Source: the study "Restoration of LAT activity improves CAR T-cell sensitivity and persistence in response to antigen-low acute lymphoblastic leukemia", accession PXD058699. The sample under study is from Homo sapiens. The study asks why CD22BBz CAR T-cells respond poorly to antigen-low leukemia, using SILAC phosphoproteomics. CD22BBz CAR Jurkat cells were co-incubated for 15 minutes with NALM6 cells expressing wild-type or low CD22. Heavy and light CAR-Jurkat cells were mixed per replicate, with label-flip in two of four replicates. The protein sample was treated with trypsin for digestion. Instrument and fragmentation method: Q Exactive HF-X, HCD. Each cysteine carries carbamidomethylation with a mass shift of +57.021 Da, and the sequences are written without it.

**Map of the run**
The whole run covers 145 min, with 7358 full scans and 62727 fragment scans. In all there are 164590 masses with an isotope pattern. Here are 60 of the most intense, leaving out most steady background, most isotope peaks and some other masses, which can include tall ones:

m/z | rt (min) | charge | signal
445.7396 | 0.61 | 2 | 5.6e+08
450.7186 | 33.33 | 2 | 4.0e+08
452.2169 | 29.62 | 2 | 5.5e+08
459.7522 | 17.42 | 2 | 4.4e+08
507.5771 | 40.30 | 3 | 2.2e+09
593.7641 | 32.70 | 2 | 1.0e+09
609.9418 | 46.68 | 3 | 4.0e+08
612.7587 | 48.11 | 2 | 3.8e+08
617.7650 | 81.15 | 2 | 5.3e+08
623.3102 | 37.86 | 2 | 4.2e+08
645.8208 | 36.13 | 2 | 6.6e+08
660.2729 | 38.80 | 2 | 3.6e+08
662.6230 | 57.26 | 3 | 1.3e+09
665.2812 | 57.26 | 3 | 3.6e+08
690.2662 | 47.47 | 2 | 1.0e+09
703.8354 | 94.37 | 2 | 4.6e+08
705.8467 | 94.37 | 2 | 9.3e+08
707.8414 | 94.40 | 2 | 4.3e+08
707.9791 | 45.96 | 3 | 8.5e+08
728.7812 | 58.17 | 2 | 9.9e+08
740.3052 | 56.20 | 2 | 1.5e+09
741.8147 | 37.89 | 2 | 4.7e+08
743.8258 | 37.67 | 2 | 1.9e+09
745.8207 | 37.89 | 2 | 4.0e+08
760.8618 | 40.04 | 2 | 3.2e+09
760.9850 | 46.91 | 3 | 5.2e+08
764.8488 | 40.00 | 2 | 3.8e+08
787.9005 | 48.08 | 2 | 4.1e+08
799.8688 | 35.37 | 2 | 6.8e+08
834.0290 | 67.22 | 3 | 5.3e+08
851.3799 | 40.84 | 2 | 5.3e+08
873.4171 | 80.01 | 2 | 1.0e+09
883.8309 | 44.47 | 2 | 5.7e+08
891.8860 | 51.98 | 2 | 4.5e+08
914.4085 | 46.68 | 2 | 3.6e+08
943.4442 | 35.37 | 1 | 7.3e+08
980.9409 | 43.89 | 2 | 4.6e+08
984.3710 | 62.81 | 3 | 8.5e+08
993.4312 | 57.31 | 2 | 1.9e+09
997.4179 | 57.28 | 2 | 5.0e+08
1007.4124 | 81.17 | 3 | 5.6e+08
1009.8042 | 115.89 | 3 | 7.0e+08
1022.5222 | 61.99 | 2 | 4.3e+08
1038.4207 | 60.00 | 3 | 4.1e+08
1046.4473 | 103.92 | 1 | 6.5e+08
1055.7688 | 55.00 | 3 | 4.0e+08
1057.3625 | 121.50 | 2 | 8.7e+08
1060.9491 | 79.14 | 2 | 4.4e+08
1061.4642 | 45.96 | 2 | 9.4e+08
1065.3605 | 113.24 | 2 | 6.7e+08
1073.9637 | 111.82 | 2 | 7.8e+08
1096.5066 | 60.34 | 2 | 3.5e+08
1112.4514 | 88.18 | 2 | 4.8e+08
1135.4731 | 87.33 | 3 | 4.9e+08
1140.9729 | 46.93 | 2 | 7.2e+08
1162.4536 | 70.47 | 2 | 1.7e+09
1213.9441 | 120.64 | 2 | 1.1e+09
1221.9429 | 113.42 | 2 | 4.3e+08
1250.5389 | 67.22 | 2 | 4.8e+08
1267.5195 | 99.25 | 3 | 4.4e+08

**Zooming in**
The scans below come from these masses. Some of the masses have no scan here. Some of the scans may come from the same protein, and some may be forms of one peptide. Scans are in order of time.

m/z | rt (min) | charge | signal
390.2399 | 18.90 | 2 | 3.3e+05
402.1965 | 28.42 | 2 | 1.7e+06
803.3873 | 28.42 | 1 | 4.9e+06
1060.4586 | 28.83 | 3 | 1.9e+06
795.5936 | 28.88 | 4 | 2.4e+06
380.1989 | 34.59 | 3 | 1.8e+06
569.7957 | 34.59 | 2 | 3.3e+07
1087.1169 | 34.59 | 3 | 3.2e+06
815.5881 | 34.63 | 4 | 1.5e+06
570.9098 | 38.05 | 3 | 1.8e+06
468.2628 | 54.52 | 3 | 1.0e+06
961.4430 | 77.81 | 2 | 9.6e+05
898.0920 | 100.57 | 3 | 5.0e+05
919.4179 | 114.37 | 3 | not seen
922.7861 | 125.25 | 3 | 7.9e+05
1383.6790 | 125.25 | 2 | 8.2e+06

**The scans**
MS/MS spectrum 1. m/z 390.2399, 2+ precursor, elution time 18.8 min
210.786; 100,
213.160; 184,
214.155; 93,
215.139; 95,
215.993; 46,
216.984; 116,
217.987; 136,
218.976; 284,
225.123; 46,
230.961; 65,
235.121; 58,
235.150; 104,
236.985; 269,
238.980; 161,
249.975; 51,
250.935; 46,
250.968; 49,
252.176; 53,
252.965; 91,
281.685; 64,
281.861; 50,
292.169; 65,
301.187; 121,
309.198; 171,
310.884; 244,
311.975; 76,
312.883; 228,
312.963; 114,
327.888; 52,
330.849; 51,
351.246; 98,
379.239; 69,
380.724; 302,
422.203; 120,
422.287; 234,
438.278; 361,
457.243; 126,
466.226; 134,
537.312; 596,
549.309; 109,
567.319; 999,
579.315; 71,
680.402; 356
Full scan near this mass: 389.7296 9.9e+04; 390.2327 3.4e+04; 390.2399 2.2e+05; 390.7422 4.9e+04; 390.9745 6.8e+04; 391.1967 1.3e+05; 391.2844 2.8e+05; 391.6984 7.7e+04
Peptide: VLESVAR(+6)
Posterior probability: 0.99
Other candidates: n/a
Protein: CDGSH iron-sulfur domain-containing protein 2 (CISD2, Q8N5K1)
Ion assignments:
213.160 → b2
235.150 → y2-NH3
252.176 → y2
351.246 → y3
438.278 → y4
549.309 → y5-H2O
567.319 → y5
680.402 → y6

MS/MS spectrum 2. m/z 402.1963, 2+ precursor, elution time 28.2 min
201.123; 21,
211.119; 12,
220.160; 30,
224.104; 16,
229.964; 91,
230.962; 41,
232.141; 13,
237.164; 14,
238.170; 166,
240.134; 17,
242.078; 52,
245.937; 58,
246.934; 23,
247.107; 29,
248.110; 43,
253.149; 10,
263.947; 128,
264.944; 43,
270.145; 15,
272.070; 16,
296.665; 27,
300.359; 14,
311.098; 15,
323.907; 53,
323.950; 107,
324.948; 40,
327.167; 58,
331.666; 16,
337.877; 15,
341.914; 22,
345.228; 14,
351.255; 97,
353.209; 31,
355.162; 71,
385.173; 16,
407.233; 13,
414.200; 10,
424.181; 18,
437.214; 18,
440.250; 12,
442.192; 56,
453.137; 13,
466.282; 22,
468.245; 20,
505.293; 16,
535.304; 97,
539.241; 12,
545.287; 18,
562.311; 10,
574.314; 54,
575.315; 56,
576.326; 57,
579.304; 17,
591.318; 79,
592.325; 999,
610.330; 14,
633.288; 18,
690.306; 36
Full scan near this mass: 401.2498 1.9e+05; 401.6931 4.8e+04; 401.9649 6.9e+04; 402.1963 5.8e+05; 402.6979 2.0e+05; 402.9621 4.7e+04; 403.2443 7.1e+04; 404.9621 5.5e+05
Peptide: LGS(ph)DISK(+4)
Posterior probability: 0.99
Other candidates: n/a
Protein: Helicase MOV-10 (MOV10, Q9HCE1)
Ion assignments:
201.123 → int(IS)
220.160 → y2-H2O
238.170 → y2
240.134 → b3-H3PO4
296.665 → y6-H3PO4++
351.255 → y3
353.209 → p-H3PO4++
355.162 → b4-H3PO4
453.137 → b4
466.282 → y4
468.245 → b5-H3PO4
535.304 → y5-H3PO4
592.325 → y6-H3PO4
633.288 → y5
690.306 → y6

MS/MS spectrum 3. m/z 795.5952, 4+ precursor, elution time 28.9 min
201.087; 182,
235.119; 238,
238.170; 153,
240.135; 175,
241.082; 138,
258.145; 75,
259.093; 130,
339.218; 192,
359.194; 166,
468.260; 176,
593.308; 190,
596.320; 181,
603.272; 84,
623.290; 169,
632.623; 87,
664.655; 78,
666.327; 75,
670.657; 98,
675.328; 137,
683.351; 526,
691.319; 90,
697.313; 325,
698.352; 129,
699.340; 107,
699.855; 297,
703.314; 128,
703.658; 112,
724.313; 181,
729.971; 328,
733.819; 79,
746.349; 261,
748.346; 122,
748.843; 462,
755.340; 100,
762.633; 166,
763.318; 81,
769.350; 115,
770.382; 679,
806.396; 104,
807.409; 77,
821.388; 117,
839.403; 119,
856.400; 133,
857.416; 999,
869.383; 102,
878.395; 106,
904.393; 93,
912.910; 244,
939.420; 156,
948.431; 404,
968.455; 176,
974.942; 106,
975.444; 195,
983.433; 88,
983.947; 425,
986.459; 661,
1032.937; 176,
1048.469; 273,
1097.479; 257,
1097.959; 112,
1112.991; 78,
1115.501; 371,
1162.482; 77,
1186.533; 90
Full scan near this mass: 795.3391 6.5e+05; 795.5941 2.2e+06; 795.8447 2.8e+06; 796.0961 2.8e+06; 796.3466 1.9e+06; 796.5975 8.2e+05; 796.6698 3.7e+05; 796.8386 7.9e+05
Peptide: GSLTPHPAACDK(+4)DGQTDS(ph)AAEESSSQETSK(+4)
Posterior probability: 0.60
Other candidates: GSLTPHPAACDK(+4)DGQT(ph)DSAAEESSSQETSK(+4), probability 0.35
The site of the modification is ambiguous.
Protein: Peregrin (BRPF1, P55201)
Ion assignments (first sequence):
201.087 → int(AE)
235.119 → int(PH)
238.170 → y2
240.135 → b3-H2O
241.082 → int(EE-H2O)
258.145 → b3
259.093 → int(EE)
339.218 → y3
359.194 → b4
468.260 → y4
593.308 → b6
596.320 → y5
666.327 → y6-NH3
683.351 → y6
729.971 → y20+++
770.382 → y7
839.403 → y8-H2O
857.416 → y8
878.395 → b17++
912.910 → b18-H3PO4++
948.431 → b19-H3PO4++
968.455 → y9-H2O
983.947 → b20-H3PO4++
986.459 → y9
1032.937 → b20++
1048.469 → b21-H3PO4++
1112.991 → b22-H3PO4++
1115.501 → y10
1186.533 → y11

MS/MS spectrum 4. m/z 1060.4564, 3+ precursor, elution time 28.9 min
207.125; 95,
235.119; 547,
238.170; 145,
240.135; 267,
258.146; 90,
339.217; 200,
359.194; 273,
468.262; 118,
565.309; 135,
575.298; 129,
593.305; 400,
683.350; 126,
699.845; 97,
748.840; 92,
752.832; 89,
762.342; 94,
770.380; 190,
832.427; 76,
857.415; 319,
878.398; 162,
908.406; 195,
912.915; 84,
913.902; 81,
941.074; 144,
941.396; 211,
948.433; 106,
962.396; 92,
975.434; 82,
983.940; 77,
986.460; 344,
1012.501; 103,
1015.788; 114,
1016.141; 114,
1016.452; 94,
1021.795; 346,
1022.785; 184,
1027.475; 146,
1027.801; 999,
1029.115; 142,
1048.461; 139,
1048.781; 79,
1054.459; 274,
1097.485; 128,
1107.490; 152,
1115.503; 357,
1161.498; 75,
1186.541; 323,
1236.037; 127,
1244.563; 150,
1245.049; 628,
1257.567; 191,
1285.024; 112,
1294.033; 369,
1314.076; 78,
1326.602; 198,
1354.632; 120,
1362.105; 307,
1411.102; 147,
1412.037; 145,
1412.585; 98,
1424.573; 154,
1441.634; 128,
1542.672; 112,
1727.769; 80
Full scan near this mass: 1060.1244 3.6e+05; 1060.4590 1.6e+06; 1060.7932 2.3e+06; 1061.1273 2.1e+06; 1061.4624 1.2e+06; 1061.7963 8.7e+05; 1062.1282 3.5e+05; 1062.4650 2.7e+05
Peptide: GSLTPHPAACDK(+4)DGQTDS(ph)AAEESSSQETSK(+4)
Posterior probability: 0.99
Other candidates: n/a
Protein: Peregrin (BRPF1, P55201)
Ion assignments:
207.125 → int(PH-CO)
235.119 → int(PH)
238.170 → y2
240.135 → b3-H2O
258.146 → b3
339.217 → y3
359.194 → b4
468.262 → y4
565.309 → a6
575.298 → b6-H2O
593.305 → b6
683.350 → y6
770.380 → y7
832.427 → b9
857.415 → y8
878.398 → b17++
912.915 → b18-H3PO4++
948.433 → b19-H3PO4++
983.940 → b20-H3PO4++
986.460 → y9
1027.801 → p-H3PO4+++
1048.461 → b21-H3PO4++
1054.459 → p-H2O+++
1097.485 → y10-H2O
1107.490 → b11
1115.503 → y10
1186.541 → y11
1245.049 → y24-H3PO4++
1257.567 → y12
1285.024 → y24-H2O++
1294.033 → y24++
1326.602 → y13-H3PO4
1354.632 → b13
1362.105 → y26-H3PO4++
1411.102 → y26++
1412.585 → b27-NH3++
1424.573 → y13
1441.634 → y14-H3PO4
1542.672 → y15-H3PO4
1727.769 → y17-H3PO4

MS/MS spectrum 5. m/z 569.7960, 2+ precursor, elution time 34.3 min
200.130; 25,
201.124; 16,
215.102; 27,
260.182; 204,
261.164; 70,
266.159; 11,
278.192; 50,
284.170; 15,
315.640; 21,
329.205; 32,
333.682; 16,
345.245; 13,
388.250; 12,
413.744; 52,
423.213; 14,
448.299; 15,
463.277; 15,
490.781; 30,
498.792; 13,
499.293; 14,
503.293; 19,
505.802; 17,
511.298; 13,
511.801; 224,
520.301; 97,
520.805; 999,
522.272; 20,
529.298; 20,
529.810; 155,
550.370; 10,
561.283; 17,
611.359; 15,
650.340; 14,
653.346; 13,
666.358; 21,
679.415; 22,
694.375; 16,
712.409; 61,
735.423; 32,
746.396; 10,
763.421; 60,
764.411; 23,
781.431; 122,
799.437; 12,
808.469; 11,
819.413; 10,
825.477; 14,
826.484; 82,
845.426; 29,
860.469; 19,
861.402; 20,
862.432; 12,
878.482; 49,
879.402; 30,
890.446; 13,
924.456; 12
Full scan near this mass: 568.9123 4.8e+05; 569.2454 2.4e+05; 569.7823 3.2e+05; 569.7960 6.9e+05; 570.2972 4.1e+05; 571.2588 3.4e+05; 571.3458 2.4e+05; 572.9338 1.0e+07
Peptide: R(+6)PS(ph)TYGIPR(+6)
Posterior probability: 0.98
Other candidates: n/a
Protein: General transcription factor II-I (GTF2I, P78347)
Ion assignments:
260.182 → b2
261.164 → y2-NH3
278.192 → y2
329.205 → b3-H3PO4
448.299 → y4
520.805 → p-H3PO4++
561.283 → p-NH3++
611.359 → y5
650.340 → b6-H3PO4
712.409 → y6
763.421 → b7-H3PO4
781.431 → y7-H3PO4
860.469 → b8-H3PO4
861.402 → b7
878.482 → y8-H3PO4
879.402 → y7

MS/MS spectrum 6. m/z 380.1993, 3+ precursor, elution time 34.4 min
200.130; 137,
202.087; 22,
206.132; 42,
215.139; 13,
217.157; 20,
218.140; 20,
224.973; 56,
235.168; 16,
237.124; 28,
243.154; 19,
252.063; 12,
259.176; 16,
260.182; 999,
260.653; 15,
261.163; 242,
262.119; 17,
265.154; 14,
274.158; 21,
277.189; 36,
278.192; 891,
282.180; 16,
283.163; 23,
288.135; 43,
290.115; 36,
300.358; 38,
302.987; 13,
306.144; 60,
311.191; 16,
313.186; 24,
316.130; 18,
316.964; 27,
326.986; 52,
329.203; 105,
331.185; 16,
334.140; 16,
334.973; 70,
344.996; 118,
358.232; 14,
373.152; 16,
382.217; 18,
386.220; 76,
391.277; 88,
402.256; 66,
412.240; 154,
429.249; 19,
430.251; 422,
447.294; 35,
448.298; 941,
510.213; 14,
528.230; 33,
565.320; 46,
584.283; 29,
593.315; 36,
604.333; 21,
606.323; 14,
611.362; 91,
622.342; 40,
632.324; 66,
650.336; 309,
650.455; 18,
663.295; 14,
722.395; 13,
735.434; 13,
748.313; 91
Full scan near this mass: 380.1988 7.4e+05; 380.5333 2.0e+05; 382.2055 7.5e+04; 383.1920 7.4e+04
Same neutral mass as scan 5, in a different charge state and at about the same time. Recurring here: that scan's b2, y2, y4 and y5.
Peptide: R(+6)PS(ph)TYGIPR(+6)
Posterior probability: 0.90
Other candidates: R(+6)PST(ph)YGIPR(+6), probability 0.10
The site of the modification is ambiguous.
Protein: General transcription factor II-I (GTF2I, P78347)
Ion assignments (first sequence):
243.154 → b2-NH3
260.182 → b2
261.163 → y2-NH3
278.192 → y2
329.203 → b3-H3PO4
382.217 → b7-H3PO4++
391.277 → y3
430.251 → b4-H3PO4
448.298 → y4
510.213 → b4-H2O
528.230 → b4
593.315 → b5-H3PO4
611.362 → y5
650.336 → b6-H3PO4
748.313 → b6

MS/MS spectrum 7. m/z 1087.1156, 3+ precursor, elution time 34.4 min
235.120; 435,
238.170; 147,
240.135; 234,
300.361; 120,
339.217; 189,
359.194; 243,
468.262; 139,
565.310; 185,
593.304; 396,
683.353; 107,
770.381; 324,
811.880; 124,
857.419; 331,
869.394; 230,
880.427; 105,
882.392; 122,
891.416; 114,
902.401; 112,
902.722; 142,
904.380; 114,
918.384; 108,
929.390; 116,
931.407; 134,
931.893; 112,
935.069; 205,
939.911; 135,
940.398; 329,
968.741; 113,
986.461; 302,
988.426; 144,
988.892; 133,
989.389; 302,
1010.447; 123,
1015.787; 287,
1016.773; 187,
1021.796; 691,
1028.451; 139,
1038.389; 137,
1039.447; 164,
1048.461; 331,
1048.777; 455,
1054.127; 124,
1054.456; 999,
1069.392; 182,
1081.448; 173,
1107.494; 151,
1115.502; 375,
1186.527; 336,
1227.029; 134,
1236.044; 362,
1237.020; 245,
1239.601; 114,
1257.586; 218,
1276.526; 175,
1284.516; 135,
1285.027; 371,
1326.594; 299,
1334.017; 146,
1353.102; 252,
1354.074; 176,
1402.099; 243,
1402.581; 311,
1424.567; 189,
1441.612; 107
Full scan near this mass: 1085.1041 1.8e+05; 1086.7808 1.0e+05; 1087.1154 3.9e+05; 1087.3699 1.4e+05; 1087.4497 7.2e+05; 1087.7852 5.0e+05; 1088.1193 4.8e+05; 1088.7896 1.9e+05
Compared with scan 4, the neutral mass is about 79.98 Da heavier. The peaks in common include scan 4's y6, y7, y8, y9, y10, y11, y12 and y13. Moved by the same mass, divided by the ion's charge: that scan's b17++ to 918.384, y24++ to 1334.017.
Peptide: GSLTPHPAACDK(+4)DGQT(ph)DS(ph)AAEESSSQETSK(+4)
Posterior probability: 0.99
Other candidates: n/a
Protein: Peregrin (BRPF1, P55201)
Ion assignments:
235.120 → int(PH)
238.170 → y2
240.135 → b3-H2O
339.217 → y3
359.194 → b4
468.262 → y4
565.310 → a6
593.304 → b6
683.353 → y6
770.381 → y7
811.880 → b16-H3PO4++
857.419 → y8
869.394 → b17-H3PO4++
918.384 → b17++
986.461 → y9
988.426 → b19-H3PO4++
1054.456 → p-H3PO4+++
1081.448 → p-NH3+++
1107.494 → b11
1115.502 → y10
1186.527 → y11
1239.601 → b12
1257.586 → y12
1285.027 → y24-H3PO4++
1326.594 → y13-H3PO4
1334.017 → y24++
1402.099 → y26-H3PO4++
1424.567 → y13
1441.612 → y14-H3PO4

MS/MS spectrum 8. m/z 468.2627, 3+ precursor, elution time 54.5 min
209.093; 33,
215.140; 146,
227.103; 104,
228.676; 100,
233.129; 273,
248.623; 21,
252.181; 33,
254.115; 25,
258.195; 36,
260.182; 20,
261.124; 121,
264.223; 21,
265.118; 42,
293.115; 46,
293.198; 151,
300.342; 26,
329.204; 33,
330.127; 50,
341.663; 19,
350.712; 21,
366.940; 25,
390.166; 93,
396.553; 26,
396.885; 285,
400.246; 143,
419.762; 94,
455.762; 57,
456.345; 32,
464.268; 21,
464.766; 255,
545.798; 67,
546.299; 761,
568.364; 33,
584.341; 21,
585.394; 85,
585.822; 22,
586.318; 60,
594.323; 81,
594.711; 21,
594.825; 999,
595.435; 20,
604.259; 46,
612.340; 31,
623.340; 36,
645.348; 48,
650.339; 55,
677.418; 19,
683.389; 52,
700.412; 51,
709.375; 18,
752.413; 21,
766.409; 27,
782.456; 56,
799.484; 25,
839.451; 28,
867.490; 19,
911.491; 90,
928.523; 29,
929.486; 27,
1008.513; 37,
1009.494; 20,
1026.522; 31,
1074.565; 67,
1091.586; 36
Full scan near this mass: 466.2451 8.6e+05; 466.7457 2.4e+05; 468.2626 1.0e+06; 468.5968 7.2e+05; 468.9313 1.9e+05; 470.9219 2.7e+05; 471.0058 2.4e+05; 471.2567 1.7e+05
Peptide: LTPYEVDELR(+6)R(+6)
Posterior probability: 0.99
Other candidates: n/a
Protein: Probable ATP-dependent RNA helicase DDX17 (DDX17, Q92841)
Ion assignments:
215.140 → b2
228.676 → y3++
233.129 → int(PY-CO)
261.124 → int(PY)
265.118 → int(YE-CO)
293.115 → int(YE)
293.198 → y4++
350.712 → y5++
390.166 → int(PYE)
396.885 → y9+++
400.246 → y6++
455.762 → y7-H2O++
456.345 → y3
464.766 → y7++
546.299 → y8++
568.364 → y4-NH3
585.394 → y4
585.822 → y9-H2O++
586.318 → y9-NH3++
594.825 → y9++
604.259 → int(PYEVD)
645.348 → y10++
683.389 → y5-NH3
700.412 → y5
782.456 → y6-NH3
799.484 → y6
928.523 → y7
1074.565 → y8-NH3
1091.586 → y8

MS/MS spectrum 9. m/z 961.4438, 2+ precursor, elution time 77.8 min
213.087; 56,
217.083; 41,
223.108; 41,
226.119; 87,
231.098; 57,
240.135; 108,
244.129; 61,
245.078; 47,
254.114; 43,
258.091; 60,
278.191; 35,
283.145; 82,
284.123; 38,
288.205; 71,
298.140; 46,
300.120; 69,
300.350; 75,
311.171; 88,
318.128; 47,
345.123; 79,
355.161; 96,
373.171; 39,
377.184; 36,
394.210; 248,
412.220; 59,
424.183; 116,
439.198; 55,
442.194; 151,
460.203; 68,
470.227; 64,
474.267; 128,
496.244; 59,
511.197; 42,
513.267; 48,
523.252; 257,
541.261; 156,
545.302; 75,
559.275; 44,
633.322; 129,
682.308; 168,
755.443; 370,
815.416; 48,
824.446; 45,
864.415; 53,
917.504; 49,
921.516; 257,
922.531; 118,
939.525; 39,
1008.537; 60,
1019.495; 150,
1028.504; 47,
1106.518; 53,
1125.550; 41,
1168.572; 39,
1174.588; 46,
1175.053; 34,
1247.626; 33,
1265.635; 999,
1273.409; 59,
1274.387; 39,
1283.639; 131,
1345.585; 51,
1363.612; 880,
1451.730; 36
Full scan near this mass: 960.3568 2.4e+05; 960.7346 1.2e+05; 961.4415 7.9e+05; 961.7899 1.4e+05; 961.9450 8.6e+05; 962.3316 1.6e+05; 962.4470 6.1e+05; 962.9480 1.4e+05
Peptide: AATESVPCSPS(ph)PLAGEIR
Posterior probability: 0.95
Other candidates: n/a
Protein: Uncharacterized protein C19orf47 (C19orf47, Q8N9M1)
Ion assignments:
213.087 → int(TE-H2O)
217.083 → int(ES)
226.119 → b3-H2O
231.098 → int(TE)
244.129 → b3
258.091 → int(PC)
288.205 → y2
300.120 → int(TES-H2O)
318.128 → int(TES)
345.123 → int(PCS)
355.161 → b4-H2O
373.171 → b4
442.194 → b5-H2O
460.203 → b5
474.267 → y4
541.261 → b6-H2O
545.302 → y5
559.275 → b6
633.322 → y12-H3PO4++
682.308 → y12++
755.443 → y7
921.516 → y9-H3PO4
1008.537 → y10-H3PO4
1019.495 → y9
1106.518 → y10
1168.572 → y11-H3PO4
1265.635 → y12-H3PO4
1345.585 → y12-H2O
1363.612 → y12
1451.730 → y14-H3PO4

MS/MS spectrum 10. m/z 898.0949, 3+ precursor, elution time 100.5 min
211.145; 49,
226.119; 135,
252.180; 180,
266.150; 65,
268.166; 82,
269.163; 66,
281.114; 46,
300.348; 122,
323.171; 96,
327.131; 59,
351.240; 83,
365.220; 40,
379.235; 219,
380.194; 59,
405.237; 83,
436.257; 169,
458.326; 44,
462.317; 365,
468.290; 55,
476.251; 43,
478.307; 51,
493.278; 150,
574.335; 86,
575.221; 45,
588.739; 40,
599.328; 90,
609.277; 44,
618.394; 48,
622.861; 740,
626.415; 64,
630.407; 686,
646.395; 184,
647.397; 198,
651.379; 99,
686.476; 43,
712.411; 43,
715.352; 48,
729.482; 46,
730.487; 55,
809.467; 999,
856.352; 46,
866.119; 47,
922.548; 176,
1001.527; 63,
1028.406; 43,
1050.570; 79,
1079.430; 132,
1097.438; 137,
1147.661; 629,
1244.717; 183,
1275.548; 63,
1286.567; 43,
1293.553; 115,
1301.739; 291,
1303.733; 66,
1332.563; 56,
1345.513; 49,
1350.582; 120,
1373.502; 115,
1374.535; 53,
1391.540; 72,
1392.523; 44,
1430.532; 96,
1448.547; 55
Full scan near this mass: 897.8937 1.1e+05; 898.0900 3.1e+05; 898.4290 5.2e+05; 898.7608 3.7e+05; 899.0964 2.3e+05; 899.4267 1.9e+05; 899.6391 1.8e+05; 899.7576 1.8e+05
Peptide: ESQM(ox)TPSHGGS(ph)PVGPPQLPIMSSLR(+6)
Posterior probability: 0.75
Other candidates: ESQM(ox)T(ph)PSHGGSPVGPPQLPIMSSLR(+6), probability 0.10
The site of the modification is ambiguous.
Protein: Peregrin (BRPF1, P55201)
Ion assignments (first sequence):
211.145 → int(LP)
226.119 → int(PQ)
323.171 → int(PPQ)
327.131 → b3-H2O
380.194 → int(GPPQ)
405.237 → y7++
436.257 → int(PPQL)
468.290 → y4
574.335 → y10++
599.328 → y5
622.861 → y11++
646.395 → int(PPQLPI)
651.379 → y12++
712.411 → y6
809.467 → y7
922.548 → y8
1001.527 → y20-H3PO4++
1028.406 → b10
1097.438 → b11-H3PO4
1147.661 → y10
1244.717 → y11
1293.553 → b13-H3PO4
1301.739 → y12
1350.582 → b14-H3PO4
1391.540 → b13
1430.532 → b14-H2O
1448.547 → b14

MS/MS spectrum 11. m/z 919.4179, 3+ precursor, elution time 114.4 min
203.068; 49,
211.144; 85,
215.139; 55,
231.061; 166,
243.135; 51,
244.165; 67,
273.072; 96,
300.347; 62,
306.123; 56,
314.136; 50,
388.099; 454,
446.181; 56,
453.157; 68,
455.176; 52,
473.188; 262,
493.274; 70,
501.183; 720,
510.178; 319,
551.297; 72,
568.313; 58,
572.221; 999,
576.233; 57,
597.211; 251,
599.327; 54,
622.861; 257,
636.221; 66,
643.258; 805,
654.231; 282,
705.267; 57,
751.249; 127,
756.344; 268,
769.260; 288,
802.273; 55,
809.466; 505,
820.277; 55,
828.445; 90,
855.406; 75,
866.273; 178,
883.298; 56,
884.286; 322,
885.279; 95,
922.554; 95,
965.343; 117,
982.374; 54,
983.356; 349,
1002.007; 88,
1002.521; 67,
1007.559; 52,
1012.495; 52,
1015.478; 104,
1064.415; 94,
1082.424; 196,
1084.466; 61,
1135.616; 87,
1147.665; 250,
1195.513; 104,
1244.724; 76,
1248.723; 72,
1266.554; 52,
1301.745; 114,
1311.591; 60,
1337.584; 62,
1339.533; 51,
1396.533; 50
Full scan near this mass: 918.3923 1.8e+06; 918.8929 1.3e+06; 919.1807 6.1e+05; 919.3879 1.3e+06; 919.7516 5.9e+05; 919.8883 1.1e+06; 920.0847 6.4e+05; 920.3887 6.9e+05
Peptide: ESQMT(ph)PSHGGS(ph)PVGPPQLPIMSSLR(+6)
Posterior probability: 0.45
Other candidates: ES(ph)QMTPSHGGS(ph)PVGPPQLPIMSSLR(+6), probability 0.20; ESQMT(ph)PS(ph)HGGSPVGPPQLPIMSSLR(+6), probability 0.10; ES(ph)QMT(ph)PSHGGSPVGPPQLPIMSSLR(+6), probability 0.05
The site of the modification is ambiguous.
Protein: Peregrin (BRPF1, P55201)
Ion assignments (first sequence):
599.327 → y5
622.861 → y11++
809.466 → y7
922.554 → y8
1002.007 → y19++
1147.665 → y10
1244.724 → y11
1301.745 → y12

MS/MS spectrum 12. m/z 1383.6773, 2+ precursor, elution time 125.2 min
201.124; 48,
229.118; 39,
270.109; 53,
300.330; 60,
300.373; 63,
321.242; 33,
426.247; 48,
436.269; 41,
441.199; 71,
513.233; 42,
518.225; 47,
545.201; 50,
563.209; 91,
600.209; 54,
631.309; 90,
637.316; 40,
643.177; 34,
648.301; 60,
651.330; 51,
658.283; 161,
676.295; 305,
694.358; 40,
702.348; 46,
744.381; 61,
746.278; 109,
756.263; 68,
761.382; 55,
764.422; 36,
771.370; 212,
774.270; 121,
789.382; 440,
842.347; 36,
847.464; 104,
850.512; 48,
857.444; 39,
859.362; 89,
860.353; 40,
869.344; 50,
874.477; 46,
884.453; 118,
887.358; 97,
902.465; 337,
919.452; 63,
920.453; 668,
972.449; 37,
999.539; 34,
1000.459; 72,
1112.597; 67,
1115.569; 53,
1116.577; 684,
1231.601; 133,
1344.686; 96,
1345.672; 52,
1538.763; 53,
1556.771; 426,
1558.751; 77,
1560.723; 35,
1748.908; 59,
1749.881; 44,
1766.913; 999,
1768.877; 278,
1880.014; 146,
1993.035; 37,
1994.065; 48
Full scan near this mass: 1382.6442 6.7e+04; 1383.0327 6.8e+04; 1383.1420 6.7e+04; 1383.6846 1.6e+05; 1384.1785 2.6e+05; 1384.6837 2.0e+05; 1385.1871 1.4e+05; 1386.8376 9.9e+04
Peptide: LSADS(ph)GYIIPLPDIDPVPEEEDLGK(+4)
Posterior probability: 0.95
Other candidates: n/a
Protein: Platelet-derived growth factor receptor alpha (PDGFRA, P16234)
Ion assignments:
201.124 → b2
229.118 → int(DI)
321.242 → y3
436.269 → y4
441.199 → int(PDID)
513.233 → b6-H3PO4
637.316 → int(PDIDPV)
676.295 → b7-H3PO4
694.358 → y6
746.278 → a7
756.263 → b7-H2O
774.270 → b7
789.382 → b8-H3PO4
859.362 → a8
869.344 → b8-H2O
887.358 → b8
902.465 → b9-H3PO4
920.453 → y8
1112.597 → b11-H3PO4
1116.577 → y10
1231.601 → y11
1344.686 → y12
1538.763 → y14-H2O
1556.771 → y14
1748.908 → b17-H3PO4
1749.881 → y16-NH3
1766.913 → y16
1880.014 → y17

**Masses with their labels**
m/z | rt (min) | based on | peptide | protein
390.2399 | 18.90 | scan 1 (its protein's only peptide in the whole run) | VLESVAR(+6) | CISD2 (rests on one peptide)
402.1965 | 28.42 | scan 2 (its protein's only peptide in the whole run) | LGS(ph)DISK(+4) | MOV10 (rests on one peptide)
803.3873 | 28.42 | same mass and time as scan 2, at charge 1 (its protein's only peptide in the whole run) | LGS(ph)DISK(+4) | MOV10 (rests on one peptide)
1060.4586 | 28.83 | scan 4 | GSLTPHPAACDK(+4)DGQTDS(ph)AAEESSSQETSK(+4) | BRPF1
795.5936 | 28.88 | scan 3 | GSLTPHPAACDK(+4)DGQTDS(ph)AAEESSSQETSK(+4) (site uncertain) | BRPF1
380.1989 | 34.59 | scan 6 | R(+6)PS(ph)TYGIPR(+6) (site uncertain) | GTF2I
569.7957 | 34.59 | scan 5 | R(+6)PS(ph)TYGIPR(+6) | GTF2I
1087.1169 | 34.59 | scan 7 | GSLTPHPAACDK(+4)DGQT(ph)DS(ph)AAEESSSQETSK(+4) | BRPF1
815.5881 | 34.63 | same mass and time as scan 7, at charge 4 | GSLTPHPAACDK(+4)DGQT(ph)DS(ph)AAEESSSQETSK(+4) | BRPF1
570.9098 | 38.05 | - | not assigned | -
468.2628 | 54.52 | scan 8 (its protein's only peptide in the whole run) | LTPYEVDELR(+6)R(+6) | DDX17 (rests on one peptide)
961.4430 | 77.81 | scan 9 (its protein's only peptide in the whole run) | AATESVPCSPS(ph)PLAGEIR | C19orf47 (rests on one peptide)
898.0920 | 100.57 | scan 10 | ESQM(ox)TPSHGGS(ph)PVGPPQLPIMSSLR(+6) (site uncertain) | BRPF1
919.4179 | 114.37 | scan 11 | ESQMT(ph)PSHGGS(ph)PVGPPQLPIMSSLR(+6) (site uncertain) | BRPF1
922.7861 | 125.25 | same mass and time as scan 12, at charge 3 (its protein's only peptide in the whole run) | LSADS(ph)GYIIPLPDIDPVPEEEDLGK(+4) | PDGFRA (rests on one peptide)
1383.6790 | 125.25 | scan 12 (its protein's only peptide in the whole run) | LSADS(ph)GYIIPLPDIDPVPEEEDLGK(+4) | PDGFRA (rests on one peptide)

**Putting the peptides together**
- Scans 3, 4, 7, 10 and 11: 2 peptides of Peregrin (BRPF1, P55201). These scans cover residues 843-872 and 916-940 of its 1214 residues.